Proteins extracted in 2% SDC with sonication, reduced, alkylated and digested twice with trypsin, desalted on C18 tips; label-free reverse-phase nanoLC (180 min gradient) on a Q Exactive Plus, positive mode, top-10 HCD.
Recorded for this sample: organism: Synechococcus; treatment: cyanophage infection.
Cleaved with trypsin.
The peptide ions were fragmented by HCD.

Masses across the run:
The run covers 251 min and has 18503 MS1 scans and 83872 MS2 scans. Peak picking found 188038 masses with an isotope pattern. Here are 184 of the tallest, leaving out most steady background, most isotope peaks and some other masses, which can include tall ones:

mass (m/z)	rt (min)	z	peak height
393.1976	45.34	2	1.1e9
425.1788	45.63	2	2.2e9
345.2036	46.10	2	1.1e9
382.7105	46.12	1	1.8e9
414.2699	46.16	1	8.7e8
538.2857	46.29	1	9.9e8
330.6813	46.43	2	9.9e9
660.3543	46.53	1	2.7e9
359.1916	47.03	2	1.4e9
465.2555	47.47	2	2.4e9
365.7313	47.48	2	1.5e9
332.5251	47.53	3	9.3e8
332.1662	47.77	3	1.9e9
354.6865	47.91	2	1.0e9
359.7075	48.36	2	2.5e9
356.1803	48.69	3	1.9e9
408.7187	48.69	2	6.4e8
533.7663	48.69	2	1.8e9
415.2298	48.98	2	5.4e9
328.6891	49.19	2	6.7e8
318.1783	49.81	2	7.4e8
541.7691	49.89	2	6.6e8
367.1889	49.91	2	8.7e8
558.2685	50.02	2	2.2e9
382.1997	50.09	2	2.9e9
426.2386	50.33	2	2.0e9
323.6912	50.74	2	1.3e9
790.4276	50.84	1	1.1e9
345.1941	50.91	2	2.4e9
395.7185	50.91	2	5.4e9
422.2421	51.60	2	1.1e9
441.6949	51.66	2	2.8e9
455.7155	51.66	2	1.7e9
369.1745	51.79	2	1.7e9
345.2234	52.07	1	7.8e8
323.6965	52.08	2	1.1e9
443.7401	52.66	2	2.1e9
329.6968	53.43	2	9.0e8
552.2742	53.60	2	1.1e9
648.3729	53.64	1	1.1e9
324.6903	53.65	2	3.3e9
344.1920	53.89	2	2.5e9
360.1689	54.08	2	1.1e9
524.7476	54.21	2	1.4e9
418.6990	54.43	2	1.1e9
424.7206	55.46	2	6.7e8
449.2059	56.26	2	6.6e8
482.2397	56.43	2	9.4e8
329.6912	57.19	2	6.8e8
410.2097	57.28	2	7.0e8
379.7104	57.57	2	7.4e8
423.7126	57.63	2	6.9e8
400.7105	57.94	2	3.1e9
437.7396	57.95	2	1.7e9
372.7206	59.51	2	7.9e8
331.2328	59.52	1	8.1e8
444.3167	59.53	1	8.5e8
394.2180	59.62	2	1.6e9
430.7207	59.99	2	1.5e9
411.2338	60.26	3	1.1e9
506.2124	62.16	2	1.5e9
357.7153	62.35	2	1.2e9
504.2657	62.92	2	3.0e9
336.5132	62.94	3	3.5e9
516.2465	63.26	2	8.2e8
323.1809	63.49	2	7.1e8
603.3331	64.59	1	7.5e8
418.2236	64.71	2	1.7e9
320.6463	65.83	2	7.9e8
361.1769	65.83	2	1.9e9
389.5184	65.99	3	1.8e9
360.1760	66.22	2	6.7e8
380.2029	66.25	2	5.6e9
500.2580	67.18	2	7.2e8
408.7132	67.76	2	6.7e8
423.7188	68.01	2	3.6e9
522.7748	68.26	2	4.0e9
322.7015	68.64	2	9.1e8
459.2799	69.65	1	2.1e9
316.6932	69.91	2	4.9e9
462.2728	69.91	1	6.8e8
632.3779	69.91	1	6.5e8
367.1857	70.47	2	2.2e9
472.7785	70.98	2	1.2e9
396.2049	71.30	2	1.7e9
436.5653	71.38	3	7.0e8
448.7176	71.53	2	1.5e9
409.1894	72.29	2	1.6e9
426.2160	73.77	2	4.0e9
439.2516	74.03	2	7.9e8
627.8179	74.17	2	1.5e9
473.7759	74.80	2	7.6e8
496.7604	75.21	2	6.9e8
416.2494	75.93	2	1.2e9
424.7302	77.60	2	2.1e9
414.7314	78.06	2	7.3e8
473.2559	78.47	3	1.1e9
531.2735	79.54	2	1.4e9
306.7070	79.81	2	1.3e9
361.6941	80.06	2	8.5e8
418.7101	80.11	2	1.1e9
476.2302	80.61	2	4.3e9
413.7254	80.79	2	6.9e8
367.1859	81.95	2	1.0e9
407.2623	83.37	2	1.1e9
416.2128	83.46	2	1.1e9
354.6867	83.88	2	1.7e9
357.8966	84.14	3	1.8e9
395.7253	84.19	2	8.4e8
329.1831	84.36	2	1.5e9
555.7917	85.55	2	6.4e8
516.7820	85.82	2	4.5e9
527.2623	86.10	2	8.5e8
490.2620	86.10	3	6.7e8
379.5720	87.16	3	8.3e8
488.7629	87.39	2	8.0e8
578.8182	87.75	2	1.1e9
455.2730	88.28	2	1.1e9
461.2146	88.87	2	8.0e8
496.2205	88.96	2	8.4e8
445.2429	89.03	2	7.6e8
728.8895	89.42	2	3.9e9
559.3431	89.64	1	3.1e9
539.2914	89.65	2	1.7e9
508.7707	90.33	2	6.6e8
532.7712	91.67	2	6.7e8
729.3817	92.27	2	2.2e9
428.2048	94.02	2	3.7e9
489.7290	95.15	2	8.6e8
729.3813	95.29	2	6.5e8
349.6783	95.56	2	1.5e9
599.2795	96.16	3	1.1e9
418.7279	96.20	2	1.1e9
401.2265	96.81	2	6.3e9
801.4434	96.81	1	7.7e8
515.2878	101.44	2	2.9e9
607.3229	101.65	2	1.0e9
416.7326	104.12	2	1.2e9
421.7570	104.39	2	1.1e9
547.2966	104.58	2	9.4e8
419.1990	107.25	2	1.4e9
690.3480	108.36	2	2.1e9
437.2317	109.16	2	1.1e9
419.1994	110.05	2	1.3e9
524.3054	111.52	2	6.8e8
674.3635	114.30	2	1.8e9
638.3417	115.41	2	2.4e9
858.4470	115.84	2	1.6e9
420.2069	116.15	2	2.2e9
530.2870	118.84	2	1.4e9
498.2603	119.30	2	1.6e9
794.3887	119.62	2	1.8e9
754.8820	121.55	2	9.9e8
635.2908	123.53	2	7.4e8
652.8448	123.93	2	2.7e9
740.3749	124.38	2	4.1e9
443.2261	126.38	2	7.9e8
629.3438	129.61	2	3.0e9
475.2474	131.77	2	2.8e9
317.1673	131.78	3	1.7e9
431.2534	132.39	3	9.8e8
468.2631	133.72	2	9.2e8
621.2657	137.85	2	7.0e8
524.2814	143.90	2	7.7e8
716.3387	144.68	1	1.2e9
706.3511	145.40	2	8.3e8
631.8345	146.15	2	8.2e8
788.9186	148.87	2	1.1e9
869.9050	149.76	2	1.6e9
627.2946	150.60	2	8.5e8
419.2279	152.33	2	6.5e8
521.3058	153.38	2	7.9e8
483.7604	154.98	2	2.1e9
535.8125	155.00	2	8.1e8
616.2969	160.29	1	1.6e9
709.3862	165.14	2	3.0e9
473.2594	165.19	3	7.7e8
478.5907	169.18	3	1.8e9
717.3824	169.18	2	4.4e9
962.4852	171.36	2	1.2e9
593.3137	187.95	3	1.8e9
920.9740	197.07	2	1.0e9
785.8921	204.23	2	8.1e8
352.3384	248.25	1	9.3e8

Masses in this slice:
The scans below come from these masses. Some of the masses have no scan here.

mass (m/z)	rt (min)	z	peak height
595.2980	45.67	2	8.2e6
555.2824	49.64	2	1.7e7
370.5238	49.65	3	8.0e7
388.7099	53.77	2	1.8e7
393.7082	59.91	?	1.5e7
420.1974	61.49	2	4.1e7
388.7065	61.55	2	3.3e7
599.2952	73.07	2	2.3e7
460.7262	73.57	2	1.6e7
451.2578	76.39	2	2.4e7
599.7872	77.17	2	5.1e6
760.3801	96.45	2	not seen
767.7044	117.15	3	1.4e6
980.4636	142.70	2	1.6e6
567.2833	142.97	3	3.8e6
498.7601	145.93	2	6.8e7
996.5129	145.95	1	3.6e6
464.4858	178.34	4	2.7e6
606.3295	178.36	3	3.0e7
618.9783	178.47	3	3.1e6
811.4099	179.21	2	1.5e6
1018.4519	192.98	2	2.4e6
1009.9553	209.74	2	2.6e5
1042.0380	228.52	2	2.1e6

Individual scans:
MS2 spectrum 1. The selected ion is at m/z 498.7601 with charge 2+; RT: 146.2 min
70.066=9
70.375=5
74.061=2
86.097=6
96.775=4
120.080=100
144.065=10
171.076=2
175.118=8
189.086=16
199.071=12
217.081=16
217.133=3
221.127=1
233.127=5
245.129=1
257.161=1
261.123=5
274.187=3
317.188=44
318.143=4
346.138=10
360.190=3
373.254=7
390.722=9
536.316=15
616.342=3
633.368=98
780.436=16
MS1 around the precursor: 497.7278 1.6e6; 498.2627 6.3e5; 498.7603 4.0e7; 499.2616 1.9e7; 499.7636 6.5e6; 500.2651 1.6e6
Labelled peaks: {"y1 +R": 175.12, "y2 +V": 274.19, "y3 +V": 373.25, "y4 +Y": 536.32, "y5 +P": 633.37, "y5++": 317.19, "y6 +F": 780.44, "y6++": 390.72, "b2 +DT": 217.08, "y2-NH3": 257.16, "y5-NH3": 616.34, "b2-H2O": 199.07, "b3-H2O": 346.14, "a2": 189.09, "int(FP-CO)": 217.13, "int(PY-CO)": 233.13, "int(FP)": 245.13, "int(PY)": 261.12, "int(PYV)": 360.19, "imm. P": 70.07, "imm. T": 74.06, "imm. F": 120.08}
Candidates:
* DTFPYVVR [0.99]

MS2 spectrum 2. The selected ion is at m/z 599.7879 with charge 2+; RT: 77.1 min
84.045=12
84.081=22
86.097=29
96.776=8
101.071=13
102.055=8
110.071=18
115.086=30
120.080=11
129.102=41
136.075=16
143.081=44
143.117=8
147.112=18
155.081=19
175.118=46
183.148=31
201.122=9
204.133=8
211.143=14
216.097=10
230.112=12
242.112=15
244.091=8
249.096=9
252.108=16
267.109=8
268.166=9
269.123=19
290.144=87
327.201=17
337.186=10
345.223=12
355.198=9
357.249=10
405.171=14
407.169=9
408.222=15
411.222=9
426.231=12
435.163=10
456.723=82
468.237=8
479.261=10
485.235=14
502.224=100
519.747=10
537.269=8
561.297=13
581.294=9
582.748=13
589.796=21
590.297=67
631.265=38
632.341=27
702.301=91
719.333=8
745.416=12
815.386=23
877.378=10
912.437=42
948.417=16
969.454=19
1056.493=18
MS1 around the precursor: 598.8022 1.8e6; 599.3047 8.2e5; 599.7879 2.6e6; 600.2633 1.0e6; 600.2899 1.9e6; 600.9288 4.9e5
Labelled peaks: {"y1 +R": 175.12, "y2 +D": 290.14, "y3 +N(deam)": 405.17, "y4 +P": 502.22, "y5 +E": 631.27, "y6 +A": 702.30, "y7 +I": 815.39, "y8 +P": 912.44, "y8++": 456.72, "y9 +G": 969.45, "y9++": 485.24, "y10 +S": 1056.49, "b2 +AA": 143.08, "b3 +S": 230.11, "y10-H2O++": 519.75, "b4-H2O": 269.12, "b6-H2O": 479.26, "a2": 115.09, "int(GP)": 155.08, "int(PI-CO)": 183.15, "int(PI)": 211.14, "int(ASG)": 216.10, "int(SGP)": 242.11, "int(GPI)": 268.17, "int(SGPI)": 355.20, "int(PIAE)": 411.22, "imm. E-H2O": 84.05, "imm. L/I": 86.10, "imm. E": 102.06}
Candidates:
* AASGPIAEPN(deam)DR [0.99]

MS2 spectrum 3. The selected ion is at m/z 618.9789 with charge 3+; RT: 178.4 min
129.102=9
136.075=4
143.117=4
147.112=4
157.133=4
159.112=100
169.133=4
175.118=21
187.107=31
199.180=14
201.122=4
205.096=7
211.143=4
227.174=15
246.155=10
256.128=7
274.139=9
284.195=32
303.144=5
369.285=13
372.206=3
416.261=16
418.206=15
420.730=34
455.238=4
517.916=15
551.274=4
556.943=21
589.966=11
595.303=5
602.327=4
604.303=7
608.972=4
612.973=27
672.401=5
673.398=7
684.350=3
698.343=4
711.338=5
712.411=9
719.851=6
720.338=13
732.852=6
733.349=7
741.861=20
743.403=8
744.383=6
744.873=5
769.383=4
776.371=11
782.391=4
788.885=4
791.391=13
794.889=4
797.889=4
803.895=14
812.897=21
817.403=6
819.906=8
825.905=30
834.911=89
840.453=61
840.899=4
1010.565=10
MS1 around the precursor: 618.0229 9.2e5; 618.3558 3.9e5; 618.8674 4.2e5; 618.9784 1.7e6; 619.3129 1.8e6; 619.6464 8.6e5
Labelled peaks: {"y1 +R": 175.12, "y2 +A": 246.16, "y4 +GI": 416.26, "y14++": 698.34, "y15++ +S": 741.86, "y16++ +V": 791.39, "y17++ +S": 834.91, "y17+++": 556.94, "y18+++ +V": 589.97, "b2 +SV": 187.11, "b3 +S": 274.14, "b9": 817.40, "y15-H2O++": 732.85, "y15-NH3++": 733.35, "y16-H2O++": 782.39, "y17-H2O++": 825.91, "b3-H2O": 256.13, "a2": 159.11, "precursor-H2O+++": 612.97, "int(TV)": 201.12}
Candidates:
* SVSVSNVGSVLTVGDGIAR and a calcium ion in place of two protons (+37.947 Da), position not fixed by the fragments [0.40]

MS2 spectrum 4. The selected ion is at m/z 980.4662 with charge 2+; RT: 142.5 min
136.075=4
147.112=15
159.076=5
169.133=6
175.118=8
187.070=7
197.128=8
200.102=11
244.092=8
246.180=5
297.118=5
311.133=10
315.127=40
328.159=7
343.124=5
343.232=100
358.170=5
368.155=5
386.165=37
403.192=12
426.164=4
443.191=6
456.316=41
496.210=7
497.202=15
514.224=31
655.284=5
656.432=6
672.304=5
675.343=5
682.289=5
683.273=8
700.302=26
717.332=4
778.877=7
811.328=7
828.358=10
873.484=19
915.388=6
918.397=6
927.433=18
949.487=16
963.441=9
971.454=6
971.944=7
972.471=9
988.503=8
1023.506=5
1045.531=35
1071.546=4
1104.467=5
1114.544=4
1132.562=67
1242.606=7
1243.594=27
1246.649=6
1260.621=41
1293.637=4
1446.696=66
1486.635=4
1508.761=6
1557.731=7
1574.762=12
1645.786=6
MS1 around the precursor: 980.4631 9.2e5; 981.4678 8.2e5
Labelled peaks: {"y1 +K": 147.11, "y2 +V": 246.18, "y3 +P": 343.23, "y4 +L": 456.32, "y6 +TV": 656.43, "y8 +GC(cam)": 873.48, "y9 +D": 988.50, "y10 +G": 1045.53, "y11 +S": 1132.56, "y12 +Q": 1260.62, "y13 +W": 1446.70, "y14 +Q": 1574.76, "y15 +A": 1645.79, "b2 +AD": 187.07, "b3 +Q": 315.13, "b4 +A": 386.17, "b5 +Q": 514.22, "b6 +W": 700.30, "b7 +Q": 828.36, "b8 +S": 915.39, "y11-H2O": 1114.54, "y12-H2O": 1242.61, "y12-NH3": 1243.59, "y14-NH3": 1557.73, "y14-H2O++": 778.88, "b3-H2O": 297.12, "b4-H2O": 368.16, "b5-H2O": 496.21, "b5-NH3": 497.20, "b6-H2O": 682.29, "b6-NH3": 683.27, "b7-NH3": 811.33, "a2": 159.08, "a4": 358.17, "a6": 672.30, "precursor-H2O++": 971.45, "precursor-NH3++": 971.94, "int(PV-CO)": 169.13, "int(PV)": 197.13, "int(QA)": 200.10, "int(DQ)": 244.09, "int(QAQ)": 328.16}
Candidates:
* ADQAQWQSGDGC(cam)TVLPVK [0.99]

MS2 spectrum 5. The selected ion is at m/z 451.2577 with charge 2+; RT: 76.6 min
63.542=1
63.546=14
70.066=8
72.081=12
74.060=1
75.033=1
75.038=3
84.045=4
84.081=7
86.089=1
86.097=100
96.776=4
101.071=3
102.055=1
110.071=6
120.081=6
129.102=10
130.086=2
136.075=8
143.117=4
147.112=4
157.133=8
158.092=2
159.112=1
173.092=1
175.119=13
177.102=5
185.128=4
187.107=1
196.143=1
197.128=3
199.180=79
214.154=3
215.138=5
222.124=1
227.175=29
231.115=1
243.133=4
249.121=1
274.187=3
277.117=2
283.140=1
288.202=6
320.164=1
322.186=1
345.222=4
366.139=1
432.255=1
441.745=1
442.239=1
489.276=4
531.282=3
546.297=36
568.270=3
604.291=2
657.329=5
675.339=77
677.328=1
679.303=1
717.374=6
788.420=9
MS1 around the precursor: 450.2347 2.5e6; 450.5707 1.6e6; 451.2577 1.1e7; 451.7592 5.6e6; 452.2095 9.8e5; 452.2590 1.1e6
Labelled peaks: {"y1 +R": 175.12, "y2 +V": 274.19, "y3 +A": 345.22, "y4 +S": 432.26, "y5 +G": 489.28, "y6 +G": 546.30, "y7 +E": 675.34, "y8 +L": 788.42, "b2 +LL": 227.18, "y1-NH3": 158.09, "y7-H2O": 657.33, "a2": 199.18, "int(LE-CO)": 215.14, "int(LE)": 243.13, "imm. V": 72.08, "imm. E-H2O": 84.05, "imm. L/I": 86.10, "imm. E": 102.06}
Candidates:
* LLEGGSAVR [0.99]

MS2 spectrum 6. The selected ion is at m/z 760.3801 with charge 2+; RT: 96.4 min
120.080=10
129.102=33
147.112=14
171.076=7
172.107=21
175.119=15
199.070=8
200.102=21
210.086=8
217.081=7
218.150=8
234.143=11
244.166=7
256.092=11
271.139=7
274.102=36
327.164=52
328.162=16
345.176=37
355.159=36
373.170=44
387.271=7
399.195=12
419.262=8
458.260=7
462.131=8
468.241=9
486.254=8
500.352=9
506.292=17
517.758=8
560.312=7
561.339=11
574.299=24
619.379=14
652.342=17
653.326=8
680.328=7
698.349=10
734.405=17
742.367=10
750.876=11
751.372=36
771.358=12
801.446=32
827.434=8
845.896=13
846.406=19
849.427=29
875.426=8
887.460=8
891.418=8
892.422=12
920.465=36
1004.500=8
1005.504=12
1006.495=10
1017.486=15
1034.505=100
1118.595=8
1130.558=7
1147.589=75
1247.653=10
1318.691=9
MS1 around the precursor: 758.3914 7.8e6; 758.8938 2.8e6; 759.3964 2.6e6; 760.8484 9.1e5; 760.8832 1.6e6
Labelled peaks: {"y1 +K": 147.11, "y2 +S": 234.14, "y3 +K(cam)": 419.26, "y4 +S": 506.29, "y5 +L": 619.38, "y6 +D": 734.41, "y7 +D": 849.43, "y8 +A": 920.47, "y9 +N": 1034.51, "y9++": 517.76, "y10 +I": 1147.59, "y10++": 574.30, "y12++ +GV": 652.34, "b2 +ES": 217.08, "b3 +G": 274.10, "b4 +V": 373.17, "b5 +I": 486.25, "y1-H2O": 129.10, "y9-NH3": 1017.49, "y10-NH3": 1130.56, "b2-H2O": 199.07, "b3-H2O": 256.09, "b4-H2O": 355.16, "b5-H2O": 468.24, "b7-H2O": 653.33, "a4": 345.18, "a5": 458.26, "precursor-H2O++": 751.37}
Candidates:
* ESGVINADDLSK(cam)SK [0.90]

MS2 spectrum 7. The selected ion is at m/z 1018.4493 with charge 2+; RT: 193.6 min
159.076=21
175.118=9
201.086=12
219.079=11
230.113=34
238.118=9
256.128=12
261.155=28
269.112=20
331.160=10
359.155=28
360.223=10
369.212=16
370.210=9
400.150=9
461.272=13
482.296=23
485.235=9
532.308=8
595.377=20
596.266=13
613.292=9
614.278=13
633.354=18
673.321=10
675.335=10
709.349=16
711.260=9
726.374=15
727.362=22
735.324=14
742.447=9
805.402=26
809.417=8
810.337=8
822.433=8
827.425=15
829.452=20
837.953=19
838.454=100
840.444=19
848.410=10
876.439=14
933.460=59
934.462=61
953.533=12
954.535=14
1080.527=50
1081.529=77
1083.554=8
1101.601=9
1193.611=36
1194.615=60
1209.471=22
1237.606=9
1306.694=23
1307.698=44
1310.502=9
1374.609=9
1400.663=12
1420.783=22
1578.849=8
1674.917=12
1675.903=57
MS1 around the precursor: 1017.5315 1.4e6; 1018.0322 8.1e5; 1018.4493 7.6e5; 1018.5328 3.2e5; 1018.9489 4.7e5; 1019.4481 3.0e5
Labelled peaks: {"y1 +R": 175.12, "y6": 735.32, "y7 +L": 848.41, "y10 +EFL": 1237.61, "y11 +Y": 1400.66}
Candidates:
* EEGM(ox)TAYEFLLSESQER at M+1 [0.50]

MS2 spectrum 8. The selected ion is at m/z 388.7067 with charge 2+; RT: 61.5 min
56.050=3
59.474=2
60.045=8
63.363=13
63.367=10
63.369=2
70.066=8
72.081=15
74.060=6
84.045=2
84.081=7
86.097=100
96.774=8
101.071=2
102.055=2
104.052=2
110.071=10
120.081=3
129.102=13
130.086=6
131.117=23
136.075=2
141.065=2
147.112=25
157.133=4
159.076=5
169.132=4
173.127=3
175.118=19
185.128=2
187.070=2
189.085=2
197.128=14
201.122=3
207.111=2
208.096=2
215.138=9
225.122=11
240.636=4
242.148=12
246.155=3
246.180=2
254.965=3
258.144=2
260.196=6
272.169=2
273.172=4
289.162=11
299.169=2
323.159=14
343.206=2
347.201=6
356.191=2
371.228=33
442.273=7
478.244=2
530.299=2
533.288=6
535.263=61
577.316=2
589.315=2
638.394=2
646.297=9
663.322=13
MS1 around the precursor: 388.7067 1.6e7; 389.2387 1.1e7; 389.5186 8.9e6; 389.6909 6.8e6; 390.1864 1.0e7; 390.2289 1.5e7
Labelled peaks: {"y1 +R": 175.12, "y2 +A": 246.16, "y3 +T": 347.20, "y4 +M": 478.24, "y5 +G": 535.26, "y6 +Q": 663.32, "b2 +LQ": 242.15, "b3 +G": 299.17, "y6-NH3": 646.30, "y6-H2O++": 323.16, "b2-NH3": 225.12, "imm. T": 74.06, "imm. Q-NH3": 84.05, "imm. L/I": 86.10, "imm. Q": 101.07, "imm. M": 104.05}
Candidates:
* LQGMTAR [0.99]

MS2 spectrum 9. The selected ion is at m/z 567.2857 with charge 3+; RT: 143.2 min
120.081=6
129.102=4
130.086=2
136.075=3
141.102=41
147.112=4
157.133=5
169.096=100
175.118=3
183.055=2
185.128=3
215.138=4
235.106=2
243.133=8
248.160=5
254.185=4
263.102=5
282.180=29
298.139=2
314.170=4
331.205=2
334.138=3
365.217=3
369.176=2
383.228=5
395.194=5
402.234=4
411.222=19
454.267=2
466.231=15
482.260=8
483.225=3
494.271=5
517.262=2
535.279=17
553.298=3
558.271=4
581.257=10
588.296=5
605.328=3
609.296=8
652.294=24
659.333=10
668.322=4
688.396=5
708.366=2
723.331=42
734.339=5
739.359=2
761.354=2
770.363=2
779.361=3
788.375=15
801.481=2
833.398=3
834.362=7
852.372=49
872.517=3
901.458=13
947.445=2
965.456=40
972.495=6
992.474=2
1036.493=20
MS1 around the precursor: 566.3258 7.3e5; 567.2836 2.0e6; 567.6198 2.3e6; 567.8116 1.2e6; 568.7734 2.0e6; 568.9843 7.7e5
Labelled peaks: {"y1 +R": 175.12, "y3 +VG": 331.21, "y4 +Y": 494.27, "y5 +D": 609.30, "y6 +V": 708.37, "y9 +DVN": 1036.49, "b7": 779.36, "b9 +VN": 992.47, "b7-H2O": 761.35, "imm. Y": 136.08}
Candidates:
* ENAHVLDVNVDYVGR [0.90]

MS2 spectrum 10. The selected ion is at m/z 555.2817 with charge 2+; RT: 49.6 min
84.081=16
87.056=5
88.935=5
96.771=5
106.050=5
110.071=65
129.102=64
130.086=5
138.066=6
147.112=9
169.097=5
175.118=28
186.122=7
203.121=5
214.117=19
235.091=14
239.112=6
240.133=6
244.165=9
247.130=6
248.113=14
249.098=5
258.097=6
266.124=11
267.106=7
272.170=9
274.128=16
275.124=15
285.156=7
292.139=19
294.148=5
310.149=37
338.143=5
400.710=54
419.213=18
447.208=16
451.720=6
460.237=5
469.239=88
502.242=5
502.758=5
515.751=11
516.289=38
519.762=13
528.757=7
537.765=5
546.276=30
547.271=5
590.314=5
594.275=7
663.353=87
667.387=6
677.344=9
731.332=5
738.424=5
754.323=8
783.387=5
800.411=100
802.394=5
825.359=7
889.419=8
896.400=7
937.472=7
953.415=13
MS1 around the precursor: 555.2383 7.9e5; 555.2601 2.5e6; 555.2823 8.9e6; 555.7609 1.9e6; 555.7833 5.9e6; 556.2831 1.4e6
Labelled peaks: {"y1 +R": 175.12, "y5": 516.29, "y6 +F": 663.35, "y7 +H": 800.41, "y7++": 400.71, "y8 +H": 937.47, "y8++": 469.24, "y9++ +T": 519.76, "b3 +ATH": 310.15, "b4 +H": 447.21, "b5 +F": 594.28, "y7-NH3": 783.39, "b3-H2O": 292.14, "a4": 419.21, "precursor-H2O++": 546.28, "int(TH)": 239.11, "int(HH-CO)": 247.13, "int(HH)": 275.12, "int(NAV)": 285.16, "imm. N": 87.06, "imm. H": 110.07}
Candidates:
* ATHHFGNAVR [0.99]

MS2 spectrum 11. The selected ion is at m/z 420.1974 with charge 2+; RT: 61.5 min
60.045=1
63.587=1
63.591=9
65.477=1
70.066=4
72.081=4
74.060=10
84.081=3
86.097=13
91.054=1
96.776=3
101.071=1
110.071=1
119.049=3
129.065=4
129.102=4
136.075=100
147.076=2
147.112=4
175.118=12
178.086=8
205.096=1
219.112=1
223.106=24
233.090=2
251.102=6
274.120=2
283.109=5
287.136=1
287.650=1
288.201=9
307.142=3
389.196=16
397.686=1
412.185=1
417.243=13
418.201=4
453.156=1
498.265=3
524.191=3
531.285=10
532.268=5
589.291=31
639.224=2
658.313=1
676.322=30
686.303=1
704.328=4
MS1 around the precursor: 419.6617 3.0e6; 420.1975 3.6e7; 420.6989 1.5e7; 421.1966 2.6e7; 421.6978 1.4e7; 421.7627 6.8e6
Labelled peaks: {"y1 +R": 175.12, "y2 +I": 288.20, "y3 +E": 417.24, "y4 +N(deam)": 532.27, "y5 +G": 589.29, "y6 +S": 676.32, "b2 +YS": 251.10, "y6-H2O": 658.31, "b2-H2O": 233.09, "a2": 223.11, "imm. S": 60.05, "imm. L/I": 86.10, "imm. Y": 136.08}
Candidates:
* YSGN(deam)EIR [0.98]

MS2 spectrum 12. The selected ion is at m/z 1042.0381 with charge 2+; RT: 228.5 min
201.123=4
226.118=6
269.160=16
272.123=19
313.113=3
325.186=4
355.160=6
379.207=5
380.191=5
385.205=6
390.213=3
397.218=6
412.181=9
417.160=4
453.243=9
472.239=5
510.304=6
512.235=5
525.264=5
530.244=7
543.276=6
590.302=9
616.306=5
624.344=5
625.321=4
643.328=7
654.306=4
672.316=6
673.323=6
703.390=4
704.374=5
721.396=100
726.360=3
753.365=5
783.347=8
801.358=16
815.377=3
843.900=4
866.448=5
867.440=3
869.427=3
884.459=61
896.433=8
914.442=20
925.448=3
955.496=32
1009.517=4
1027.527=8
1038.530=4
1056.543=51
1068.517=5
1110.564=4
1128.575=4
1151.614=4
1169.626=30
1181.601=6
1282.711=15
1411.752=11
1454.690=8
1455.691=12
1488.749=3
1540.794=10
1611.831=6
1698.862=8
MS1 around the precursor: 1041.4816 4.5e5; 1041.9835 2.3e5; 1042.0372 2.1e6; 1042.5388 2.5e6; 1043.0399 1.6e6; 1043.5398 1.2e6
Labelled peaks: {"y2 +HL": 269.16, "y3 +Q": 397.22, "y4 +L": 510.30, "y5 +N": 624.34, "y6 +P": 721.40, "y7 +Y": 884.46, "y8 +A": 955.50, "y9 +T": 1056.54, "y10 +L": 1169.63, "y11 +L": 1282.71, "y12 +E": 1411.75, "y13 +E": 1540.79, "y14 +A": 1611.83, "y15 +S": 1698.86, "b3 +GDV": 272.12, "b4 +L": 385.21, "b5 +S": 472.24, "b6 +A": 543.28, "b7 +E": 672.32, "b8 +E": 801.36, "b9 +L": 914.44, "b10 +L": 1027.53, "b11 +T": 1128.58, "y3-H2O": 379.21, "y3-NH3": 380.19, "y6-NH3": 704.37, "y7-NH3": 867.44, "y9-H2O": 1038.53, "y10-H2O": 1151.61, "b6-H2O": 525.26, "b7-H2O": 654.31, "b8-H2O": 783.35, "b9-H2O": 896.43, "b10-H2O": 1009.52, "b11-H2O": 1110.56, "b12-H2O": 1181.60, "int(LS)": 201.12, "int(PNL)": 325.19, "int(SAEE)": 417.16, "int(PNLQ)": 453.24, "int(PNLQH)": 590.30}
Candidates:
* GDVLSAEELLTAYPNLQHL [0.99]

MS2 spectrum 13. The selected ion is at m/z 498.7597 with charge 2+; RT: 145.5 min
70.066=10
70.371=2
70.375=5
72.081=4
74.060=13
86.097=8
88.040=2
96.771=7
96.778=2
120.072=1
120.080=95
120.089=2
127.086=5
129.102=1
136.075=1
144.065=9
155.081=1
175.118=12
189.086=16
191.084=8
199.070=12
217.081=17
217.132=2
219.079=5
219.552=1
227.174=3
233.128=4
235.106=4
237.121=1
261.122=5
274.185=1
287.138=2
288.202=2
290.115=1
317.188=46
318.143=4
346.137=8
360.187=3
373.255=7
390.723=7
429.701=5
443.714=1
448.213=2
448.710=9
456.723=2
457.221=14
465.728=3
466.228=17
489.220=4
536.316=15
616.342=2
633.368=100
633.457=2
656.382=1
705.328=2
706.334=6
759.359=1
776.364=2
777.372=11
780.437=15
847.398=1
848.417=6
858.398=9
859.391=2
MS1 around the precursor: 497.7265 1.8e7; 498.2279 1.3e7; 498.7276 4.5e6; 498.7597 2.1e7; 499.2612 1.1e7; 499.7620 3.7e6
The same precursor as scan 1. Recurring here: scan 1's y1, y2, y3, y4, y5, y5++, y6 and y6++.
Labelled peaks: {"y1 +R": 175.12, "y2 +V": 274.19, "y3 +V": 373.26, "y4 +Y": 536.32, "y5 +P": 633.37, "y5++": 317.19, "y6 +F": 780.44, "y6++": 390.72, "b2 +DT": 217.08, "y5-NH3": 616.34, "b2-H2O": 199.07, "b3-H2O": 346.14, "b6-H2O": 705.33, "a1": 88.04, "a2": 189.09, "int(PY-CO)": 233.13, "int(PY)": 261.12, "int(PYV)": 360.19, "imm. P": 70.07, "imm. V": 72.08, "imm. T": 74.06, "imm. F": 120.08, "imm. Y": 136.08}
Candidates:
* DTFPYVVR [0.99]

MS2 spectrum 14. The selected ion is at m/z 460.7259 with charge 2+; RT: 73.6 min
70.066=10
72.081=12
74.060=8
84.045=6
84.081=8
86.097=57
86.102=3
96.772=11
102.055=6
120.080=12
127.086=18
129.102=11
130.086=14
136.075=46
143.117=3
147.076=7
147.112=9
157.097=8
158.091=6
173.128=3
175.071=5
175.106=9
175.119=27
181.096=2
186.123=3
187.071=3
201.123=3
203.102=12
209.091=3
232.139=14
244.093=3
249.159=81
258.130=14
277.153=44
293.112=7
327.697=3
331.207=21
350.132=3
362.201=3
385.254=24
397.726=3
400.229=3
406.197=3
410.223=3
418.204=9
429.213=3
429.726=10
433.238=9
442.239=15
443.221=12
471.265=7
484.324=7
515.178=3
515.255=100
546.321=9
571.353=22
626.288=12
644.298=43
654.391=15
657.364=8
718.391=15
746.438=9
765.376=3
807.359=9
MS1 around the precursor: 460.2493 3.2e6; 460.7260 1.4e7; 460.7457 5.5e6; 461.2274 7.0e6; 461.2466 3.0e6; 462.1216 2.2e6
Labelled peaks: {"y1 +R": 175.12, "y2 +G": 232.14, "y4 +GE": 418.20, "y5 +P": 515.26, "y5++": 258.13, "y6 +E": 644.30, "y7 +Y": 807.36, "b2 +LY": 277.15, "b3 +E": 406.20, "y1-NH3": 158.09, "y6-H2O": 626.29, "a2": 249.16, "int(GE)": 187.07, "int(GEG)": 244.09, "int(YE)": 293.11, "imm. P": 70.07, "imm. E-H2O": 84.05, "imm. L/I": 86.10, "imm. E": 102.06, "imm. Y": 136.08}
Candidates:
* LYEPGEGR [0.99]
Likely co-fragmented peptide: TTM(ox)SVPLR, charge 2, m/z 460.75; its peaks: b2 203.10, y3 385.25, y4 484.32, y5 571.35, y6 718.39

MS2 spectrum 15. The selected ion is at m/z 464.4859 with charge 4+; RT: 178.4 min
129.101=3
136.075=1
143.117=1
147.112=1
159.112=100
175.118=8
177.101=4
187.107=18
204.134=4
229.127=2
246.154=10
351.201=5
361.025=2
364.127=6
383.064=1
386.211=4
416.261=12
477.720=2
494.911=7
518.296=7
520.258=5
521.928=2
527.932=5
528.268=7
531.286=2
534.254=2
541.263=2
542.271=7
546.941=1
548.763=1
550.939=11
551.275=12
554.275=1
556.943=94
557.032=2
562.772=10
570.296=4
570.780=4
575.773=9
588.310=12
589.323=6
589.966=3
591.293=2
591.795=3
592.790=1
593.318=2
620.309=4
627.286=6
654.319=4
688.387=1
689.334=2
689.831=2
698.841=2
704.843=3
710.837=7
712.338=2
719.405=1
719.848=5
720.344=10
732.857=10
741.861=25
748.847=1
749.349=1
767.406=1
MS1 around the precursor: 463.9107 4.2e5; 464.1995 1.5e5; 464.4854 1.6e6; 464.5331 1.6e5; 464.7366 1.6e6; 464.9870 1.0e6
Labelled peaks: none
Candidates: unidentified

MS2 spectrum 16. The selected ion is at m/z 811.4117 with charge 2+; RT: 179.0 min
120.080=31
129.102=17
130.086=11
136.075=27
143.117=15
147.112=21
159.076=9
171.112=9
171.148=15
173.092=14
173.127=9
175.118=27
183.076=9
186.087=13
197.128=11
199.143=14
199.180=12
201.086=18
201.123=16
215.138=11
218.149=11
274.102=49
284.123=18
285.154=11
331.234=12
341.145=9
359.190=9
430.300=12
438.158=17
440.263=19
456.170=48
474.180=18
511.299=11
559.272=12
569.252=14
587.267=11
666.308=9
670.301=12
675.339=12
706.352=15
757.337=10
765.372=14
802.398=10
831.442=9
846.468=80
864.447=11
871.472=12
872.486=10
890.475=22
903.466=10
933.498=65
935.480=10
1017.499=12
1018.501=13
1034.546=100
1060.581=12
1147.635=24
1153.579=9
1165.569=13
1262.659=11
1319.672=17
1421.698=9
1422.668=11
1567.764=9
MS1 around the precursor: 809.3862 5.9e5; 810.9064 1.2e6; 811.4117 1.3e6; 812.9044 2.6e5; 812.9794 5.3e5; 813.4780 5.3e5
Labelled peaks: none
Candidates: unknown

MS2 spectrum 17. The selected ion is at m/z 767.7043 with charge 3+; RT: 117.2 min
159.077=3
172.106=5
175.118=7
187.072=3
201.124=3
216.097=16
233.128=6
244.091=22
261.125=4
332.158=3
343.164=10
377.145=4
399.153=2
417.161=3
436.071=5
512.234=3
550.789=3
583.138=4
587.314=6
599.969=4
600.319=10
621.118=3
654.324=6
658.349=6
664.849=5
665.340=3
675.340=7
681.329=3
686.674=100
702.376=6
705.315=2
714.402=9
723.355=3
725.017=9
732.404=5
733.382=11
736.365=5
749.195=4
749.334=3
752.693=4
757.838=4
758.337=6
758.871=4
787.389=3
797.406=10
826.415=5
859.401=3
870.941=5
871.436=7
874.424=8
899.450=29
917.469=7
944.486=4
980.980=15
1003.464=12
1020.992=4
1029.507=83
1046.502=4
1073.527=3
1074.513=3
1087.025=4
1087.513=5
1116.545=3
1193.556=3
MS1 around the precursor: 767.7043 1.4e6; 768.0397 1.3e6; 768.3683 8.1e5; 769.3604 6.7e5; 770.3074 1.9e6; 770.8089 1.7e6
Labelled peaks: {"y1 +R": 175.12, "y7": 732.40, "y9 +PD": 944.49, "y10++ +R": 550.79, "y11++ +V": 600.32, "y12++ +E": 664.85, "y13++ +H": 733.38, "y14++ +Q": 797.41, "y15++ +F": 870.94, "y16++ +G": 899.45, "y17++ +Y": 980.98, "y17+++": 654.32, "y18++ +P": 1029.51, "y18+++": 686.67, "y19++ +D": 1087.03, "y19+++": 725.02, "b2 +(cam)-AD": 244.09, "y18-NH3++": 1020.99, "a2": 216.10, "int(PY-CO)": 233.13, "int(PY)": 261.13, "y15++ isotope": 871.44}
Candidates:
* (cam)-ADPYGFQHEVRPDNSSVVAR [0.80]

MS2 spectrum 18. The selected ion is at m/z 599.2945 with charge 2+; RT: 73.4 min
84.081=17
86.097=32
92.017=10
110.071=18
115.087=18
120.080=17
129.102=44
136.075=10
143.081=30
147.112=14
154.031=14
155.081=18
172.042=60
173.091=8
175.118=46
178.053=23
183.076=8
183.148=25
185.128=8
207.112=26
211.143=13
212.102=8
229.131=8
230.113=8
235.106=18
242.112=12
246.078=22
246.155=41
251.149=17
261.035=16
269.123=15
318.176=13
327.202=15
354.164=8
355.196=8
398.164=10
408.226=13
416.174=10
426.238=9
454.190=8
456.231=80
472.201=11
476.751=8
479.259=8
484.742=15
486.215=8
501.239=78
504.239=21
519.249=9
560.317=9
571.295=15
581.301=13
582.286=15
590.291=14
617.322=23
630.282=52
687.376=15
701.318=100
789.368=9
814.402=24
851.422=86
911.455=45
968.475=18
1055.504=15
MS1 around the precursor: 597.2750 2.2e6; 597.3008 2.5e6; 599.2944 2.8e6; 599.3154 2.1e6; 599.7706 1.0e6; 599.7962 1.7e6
Relative to scan 2, this peptide measures about 0.99 Da lighter. The peaks in common include that scan's b2, b3 and y1. Shifted by that mass: scan 2's y4 to 501.24, y5 to 630.28, y6 to 701.32, y7 to 814.40, y8 to 911.46.
Labelled peaks: {"y1 +R": 175.12, "y4 +PND": 501.24, "y5 +E": 630.28, "y6 +A": 701.32, "y7 +I": 814.40, "y8 +P": 911.46, "y8++": 456.23, "y9 +G": 968.48, "y9++": 484.74, "y10 +S": 1055.50, "b2 +AA": 143.08, "b3 +S": 230.11, "y10-H2O++": 519.25, "b3-H2O": 212.10, "b4-H2O": 269.12, "b6-H2O": 479.26, "a2": 115.09, "precursor-H2O++": 590.29, "int(GP)": 155.08, "int(PI-CO)": 183.15, "int(IA)": 185.13, "int(PI)": 211.14, "int(SGP)": 242.11, "int(SGPI)": 355.20, "imm. L/I": 86.10}
Candidates:
* AASGPIAEPNDR [0.99]

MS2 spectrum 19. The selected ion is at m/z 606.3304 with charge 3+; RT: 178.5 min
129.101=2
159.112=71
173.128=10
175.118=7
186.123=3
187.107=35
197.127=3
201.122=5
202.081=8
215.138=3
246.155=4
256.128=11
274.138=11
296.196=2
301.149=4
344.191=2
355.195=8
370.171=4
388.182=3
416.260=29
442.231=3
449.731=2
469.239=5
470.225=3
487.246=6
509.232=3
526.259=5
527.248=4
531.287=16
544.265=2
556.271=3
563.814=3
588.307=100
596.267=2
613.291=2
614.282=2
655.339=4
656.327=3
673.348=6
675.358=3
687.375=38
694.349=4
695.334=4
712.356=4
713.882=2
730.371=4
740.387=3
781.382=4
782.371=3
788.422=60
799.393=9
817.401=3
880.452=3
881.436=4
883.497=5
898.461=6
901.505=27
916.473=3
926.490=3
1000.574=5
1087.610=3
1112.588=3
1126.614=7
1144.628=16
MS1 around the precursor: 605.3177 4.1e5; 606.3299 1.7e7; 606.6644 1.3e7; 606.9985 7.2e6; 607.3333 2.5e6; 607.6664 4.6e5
Labelled peaks: {"y1 +R": 175.12, "y2 +A": 246.16, "y4 +GI": 416.26, "y5 +D": 531.29, "y6 +G": 588.31, "y7 +V": 687.38, "y7++": 344.19, "y8 +T": 788.42, "y9 +L": 901.51, "y10 +V": 1000.57, "y11 +S": 1087.61, "y12 +G": 1144.63, "b2 +SV": 187.11, "b3 +S": 274.14, "b7": 673.35, "b8 +G": 730.37, "b9 +S": 817.40, "b10 +V": 916.47, "y9-H2O": 883.50, "y12-H2O": 1126.61, "y12-H2O++": 563.81, "y15-H2O++": 713.88, "b3-H2O": 256.13, "b4-H2O": 355.20, "b5-H2O": 442.23, "b6-H2O": 556.27, "b7-H2O": 655.34, "b7-NH3": 656.33, "b8-H2O": 712.36, "b9-H2O": 799.39, "b10-H2O": 898.46, "b12-H2O": 1112.59, "a2": 159.11, "int(TV-CO)": 173.13, "int(LT-H2O)": 197.13, "int(TV)": 201.12, "int(SN)": 202.08, "int(LT)": 215.14, "int(VSN)": 301.15, "int(SVSN)": 388.18}
Candidates:
* SVSVSNVGSVLTVGDGIAR [0.99]

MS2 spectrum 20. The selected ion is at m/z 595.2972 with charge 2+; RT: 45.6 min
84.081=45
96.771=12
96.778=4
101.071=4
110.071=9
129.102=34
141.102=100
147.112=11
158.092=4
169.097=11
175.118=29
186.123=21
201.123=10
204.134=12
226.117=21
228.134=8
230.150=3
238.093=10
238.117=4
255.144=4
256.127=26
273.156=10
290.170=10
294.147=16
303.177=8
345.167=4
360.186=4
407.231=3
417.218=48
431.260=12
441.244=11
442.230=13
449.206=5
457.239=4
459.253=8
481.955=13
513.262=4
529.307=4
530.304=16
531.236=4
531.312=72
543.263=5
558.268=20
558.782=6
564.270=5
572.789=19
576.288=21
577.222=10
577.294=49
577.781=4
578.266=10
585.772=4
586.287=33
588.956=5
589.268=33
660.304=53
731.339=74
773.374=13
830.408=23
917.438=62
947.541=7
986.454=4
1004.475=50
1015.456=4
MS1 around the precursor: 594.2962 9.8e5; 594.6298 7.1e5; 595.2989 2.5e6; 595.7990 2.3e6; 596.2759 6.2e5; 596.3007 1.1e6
Labelled peaks: {"y1 +R": 175.12, "y4 +GAN": 417.22, "y6 +GD": 589.27, "y7 +A": 660.30, "y8 +A": 731.34, "y10 +SV": 917.44, "y11 +S": 1004.48, "b1 +(cam)-K": 186.12, "b2 +S": 273.16, "b3 +S": 360.19, "b4 +V": 459.25, "b8": 773.37, "y1-NH3": 158.09, "y11-H2O": 986.45, "b2-H2O": 255.14, "b2-NH3": 256.13, "b4-H2O": 441.24, "b4-NH3": 442.23, "b5-NH3": 513.26, "a4": 431.26, "precursor-H2O++": 586.29, "imm. K-NH3": 84.08}
Candidates:
* (cam)-KSSVAAGDGANR [0.60]
* K(cam)SSVAAGDGANR [0.30]

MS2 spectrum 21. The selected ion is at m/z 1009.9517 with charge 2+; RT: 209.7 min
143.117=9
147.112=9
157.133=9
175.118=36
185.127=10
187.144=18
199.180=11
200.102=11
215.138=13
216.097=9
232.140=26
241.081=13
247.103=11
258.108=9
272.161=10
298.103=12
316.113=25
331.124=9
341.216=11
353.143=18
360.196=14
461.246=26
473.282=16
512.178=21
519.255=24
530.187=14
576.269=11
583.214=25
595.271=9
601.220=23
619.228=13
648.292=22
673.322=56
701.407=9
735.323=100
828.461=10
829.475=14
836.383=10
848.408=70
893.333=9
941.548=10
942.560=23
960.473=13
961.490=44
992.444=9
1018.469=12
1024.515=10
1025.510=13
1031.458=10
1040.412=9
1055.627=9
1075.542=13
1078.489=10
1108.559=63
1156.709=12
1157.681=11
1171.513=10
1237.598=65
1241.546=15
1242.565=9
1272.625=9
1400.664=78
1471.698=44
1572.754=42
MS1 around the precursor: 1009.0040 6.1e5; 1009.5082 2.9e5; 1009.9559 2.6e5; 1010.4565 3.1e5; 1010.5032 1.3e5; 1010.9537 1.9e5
Labelled peaks: {"y1 +R": 175.12, "y4 +SQE": 519.26, "y5 +E": 648.29, "y6 +S": 735.32, "y7 +L": 848.41, "y8 +L": 961.49, "y9 +F": 1108.56, "y10 +E": 1237.60, "y11 +Y": 1400.66, "y12 +A": 1471.70, "y13 +T": 1572.75, "b3 +EEG": 316.11, "b2-H2O": 241.08, "b3-H2O": 298.10, "b5-H2O": 530.19, "b8-H2O": 893.33, "int(SQ)": 216.10, "int(QE)": 258.11}
Candidates:
* EEGMTAYEFLLSESQER [0.99]

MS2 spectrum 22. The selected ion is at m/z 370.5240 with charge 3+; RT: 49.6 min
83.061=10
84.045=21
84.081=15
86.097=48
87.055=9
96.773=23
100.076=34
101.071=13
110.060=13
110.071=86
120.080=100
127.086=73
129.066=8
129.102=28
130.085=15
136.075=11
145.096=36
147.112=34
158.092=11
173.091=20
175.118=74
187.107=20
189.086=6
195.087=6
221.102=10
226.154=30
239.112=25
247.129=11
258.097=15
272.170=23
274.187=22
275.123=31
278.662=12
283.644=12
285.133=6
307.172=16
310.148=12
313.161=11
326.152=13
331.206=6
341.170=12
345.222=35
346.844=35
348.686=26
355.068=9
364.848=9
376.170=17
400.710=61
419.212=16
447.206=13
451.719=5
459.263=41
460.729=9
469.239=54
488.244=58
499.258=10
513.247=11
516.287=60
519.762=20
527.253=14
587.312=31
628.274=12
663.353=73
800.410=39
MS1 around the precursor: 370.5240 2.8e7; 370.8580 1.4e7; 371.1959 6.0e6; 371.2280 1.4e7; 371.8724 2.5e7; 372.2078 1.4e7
Same neutral mass as scan 10, at another charge and at about the same time. Recurring here: that scan's b4, y1, y5, y6, y7, y7++, y8++ and y9++.
Labelled peaks: {"y1 +R": 175.12, "y2 +V": 274.19, "y3 +A": 345.22, "y4 +N": 459.26, "y5 +G": 516.29, "y6 +F": 663.35, "y7 +H": 800.41, "y7++": 400.71, "y8++ +H": 469.24, "y8+++": 313.16, "y9++ +T": 519.76, "y9+++": 346.84, "b2 +AT": 173.09, "b3 +H": 310.15, "b4 +H": 447.21, "b6++ +FG": 326.15, "y1-NH3": 158.09, "y5-NH3": 499.26, "y8-NH3++": 460.73, "a2": 145.10, "a4": 419.21, "precursor-NH3+++": 364.85, "int(TH-H2O)": 221.10, "int(TH)": 239.11, "int(HH-CO)": 247.13, "int(HH)": 275.12, "int(HF)": 285.13, "int(THH)": 376.17, "imm. N": 87.06, "imm. H": 110.07, "imm. F": 120.08}
Candidates:
* ATHHFGNAVR [0.99]

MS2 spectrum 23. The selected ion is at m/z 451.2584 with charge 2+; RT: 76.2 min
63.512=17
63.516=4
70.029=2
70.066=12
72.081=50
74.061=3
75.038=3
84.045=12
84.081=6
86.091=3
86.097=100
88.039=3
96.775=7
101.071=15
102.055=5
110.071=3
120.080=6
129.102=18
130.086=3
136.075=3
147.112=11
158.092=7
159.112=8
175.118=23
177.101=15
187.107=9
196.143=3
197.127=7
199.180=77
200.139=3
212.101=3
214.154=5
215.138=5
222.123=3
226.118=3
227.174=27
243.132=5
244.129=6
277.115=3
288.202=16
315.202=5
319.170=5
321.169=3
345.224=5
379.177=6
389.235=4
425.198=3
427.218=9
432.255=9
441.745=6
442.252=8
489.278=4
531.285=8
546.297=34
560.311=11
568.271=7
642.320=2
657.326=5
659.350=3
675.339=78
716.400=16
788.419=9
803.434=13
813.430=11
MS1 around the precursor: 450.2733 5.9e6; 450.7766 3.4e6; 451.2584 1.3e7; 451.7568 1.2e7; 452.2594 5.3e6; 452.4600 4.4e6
Same precursor as scan 5 and at about the same time. Shared peaks include scan 5's b2, y1, y3, y4, y5, y6, y7 and y8.
Labelled peaks: {"y1 +R": 175.12, "y3 +AV": 345.22, "y4 +S": 432.26, "y5 +G": 489.28, "y6 +G": 546.30, "y7 +E": 675.34, "y8 +L": 788.42, "b2 +LL": 227.17, "y1-NH3": 158.09, "y7-H2O": 657.33, "a2": 199.18, "precursor-H2O++": 442.25, "int(LE-CO)": 215.14, "int(LE)": 243.13, "imm. V": 72.08, "imm. E-H2O": 84.05, "imm. L/I": 86.10, "imm. E": 102.06}
Candidates:
* LLEGGSAVR [0.99]

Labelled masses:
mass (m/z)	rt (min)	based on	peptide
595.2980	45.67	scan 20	(cam)-KSSVAAGDGANR (site uncertain)
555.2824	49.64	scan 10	ATHHFGNAVR
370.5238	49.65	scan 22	ATHHFGNAVR
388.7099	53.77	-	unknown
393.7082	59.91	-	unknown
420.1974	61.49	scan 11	YSGN(deam)EIR
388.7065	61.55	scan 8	LQGMTAR
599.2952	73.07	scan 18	AASGPIAEPNDR
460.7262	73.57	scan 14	LYEPGEGR
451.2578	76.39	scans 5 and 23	LLEGGSAVR
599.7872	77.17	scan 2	AASGPIAEPN(deam)DR
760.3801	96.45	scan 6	ESGVINADDLSK(cam)SK
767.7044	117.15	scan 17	(cam)-ADPYGFQHEVRPDNSSVVAR (uncertain)
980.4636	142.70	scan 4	ADQAQWQSGDGC(cam)TVLPVK
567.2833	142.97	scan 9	ENAHVLDVNVDYVGR
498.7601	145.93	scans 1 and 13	DTFPYVVR
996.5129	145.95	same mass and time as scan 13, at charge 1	DTFPYVVR
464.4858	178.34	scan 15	unknown
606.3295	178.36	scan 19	SVSVSNVGSVLTVGDGIAR
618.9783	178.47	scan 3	SVSVSNVGSVLTVGDGIAR and a calcium ion in place of two protons (+37.947 Da), position not fixed by the fragments (only a guess)
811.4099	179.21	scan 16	unknown
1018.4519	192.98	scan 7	EEGM(ox)TAYEFLLSESQER at M+1 (uncertain)
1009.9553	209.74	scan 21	EEGMTAYEFLLSESQER
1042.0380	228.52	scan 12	GDVLSAEELLTAYPNLQHL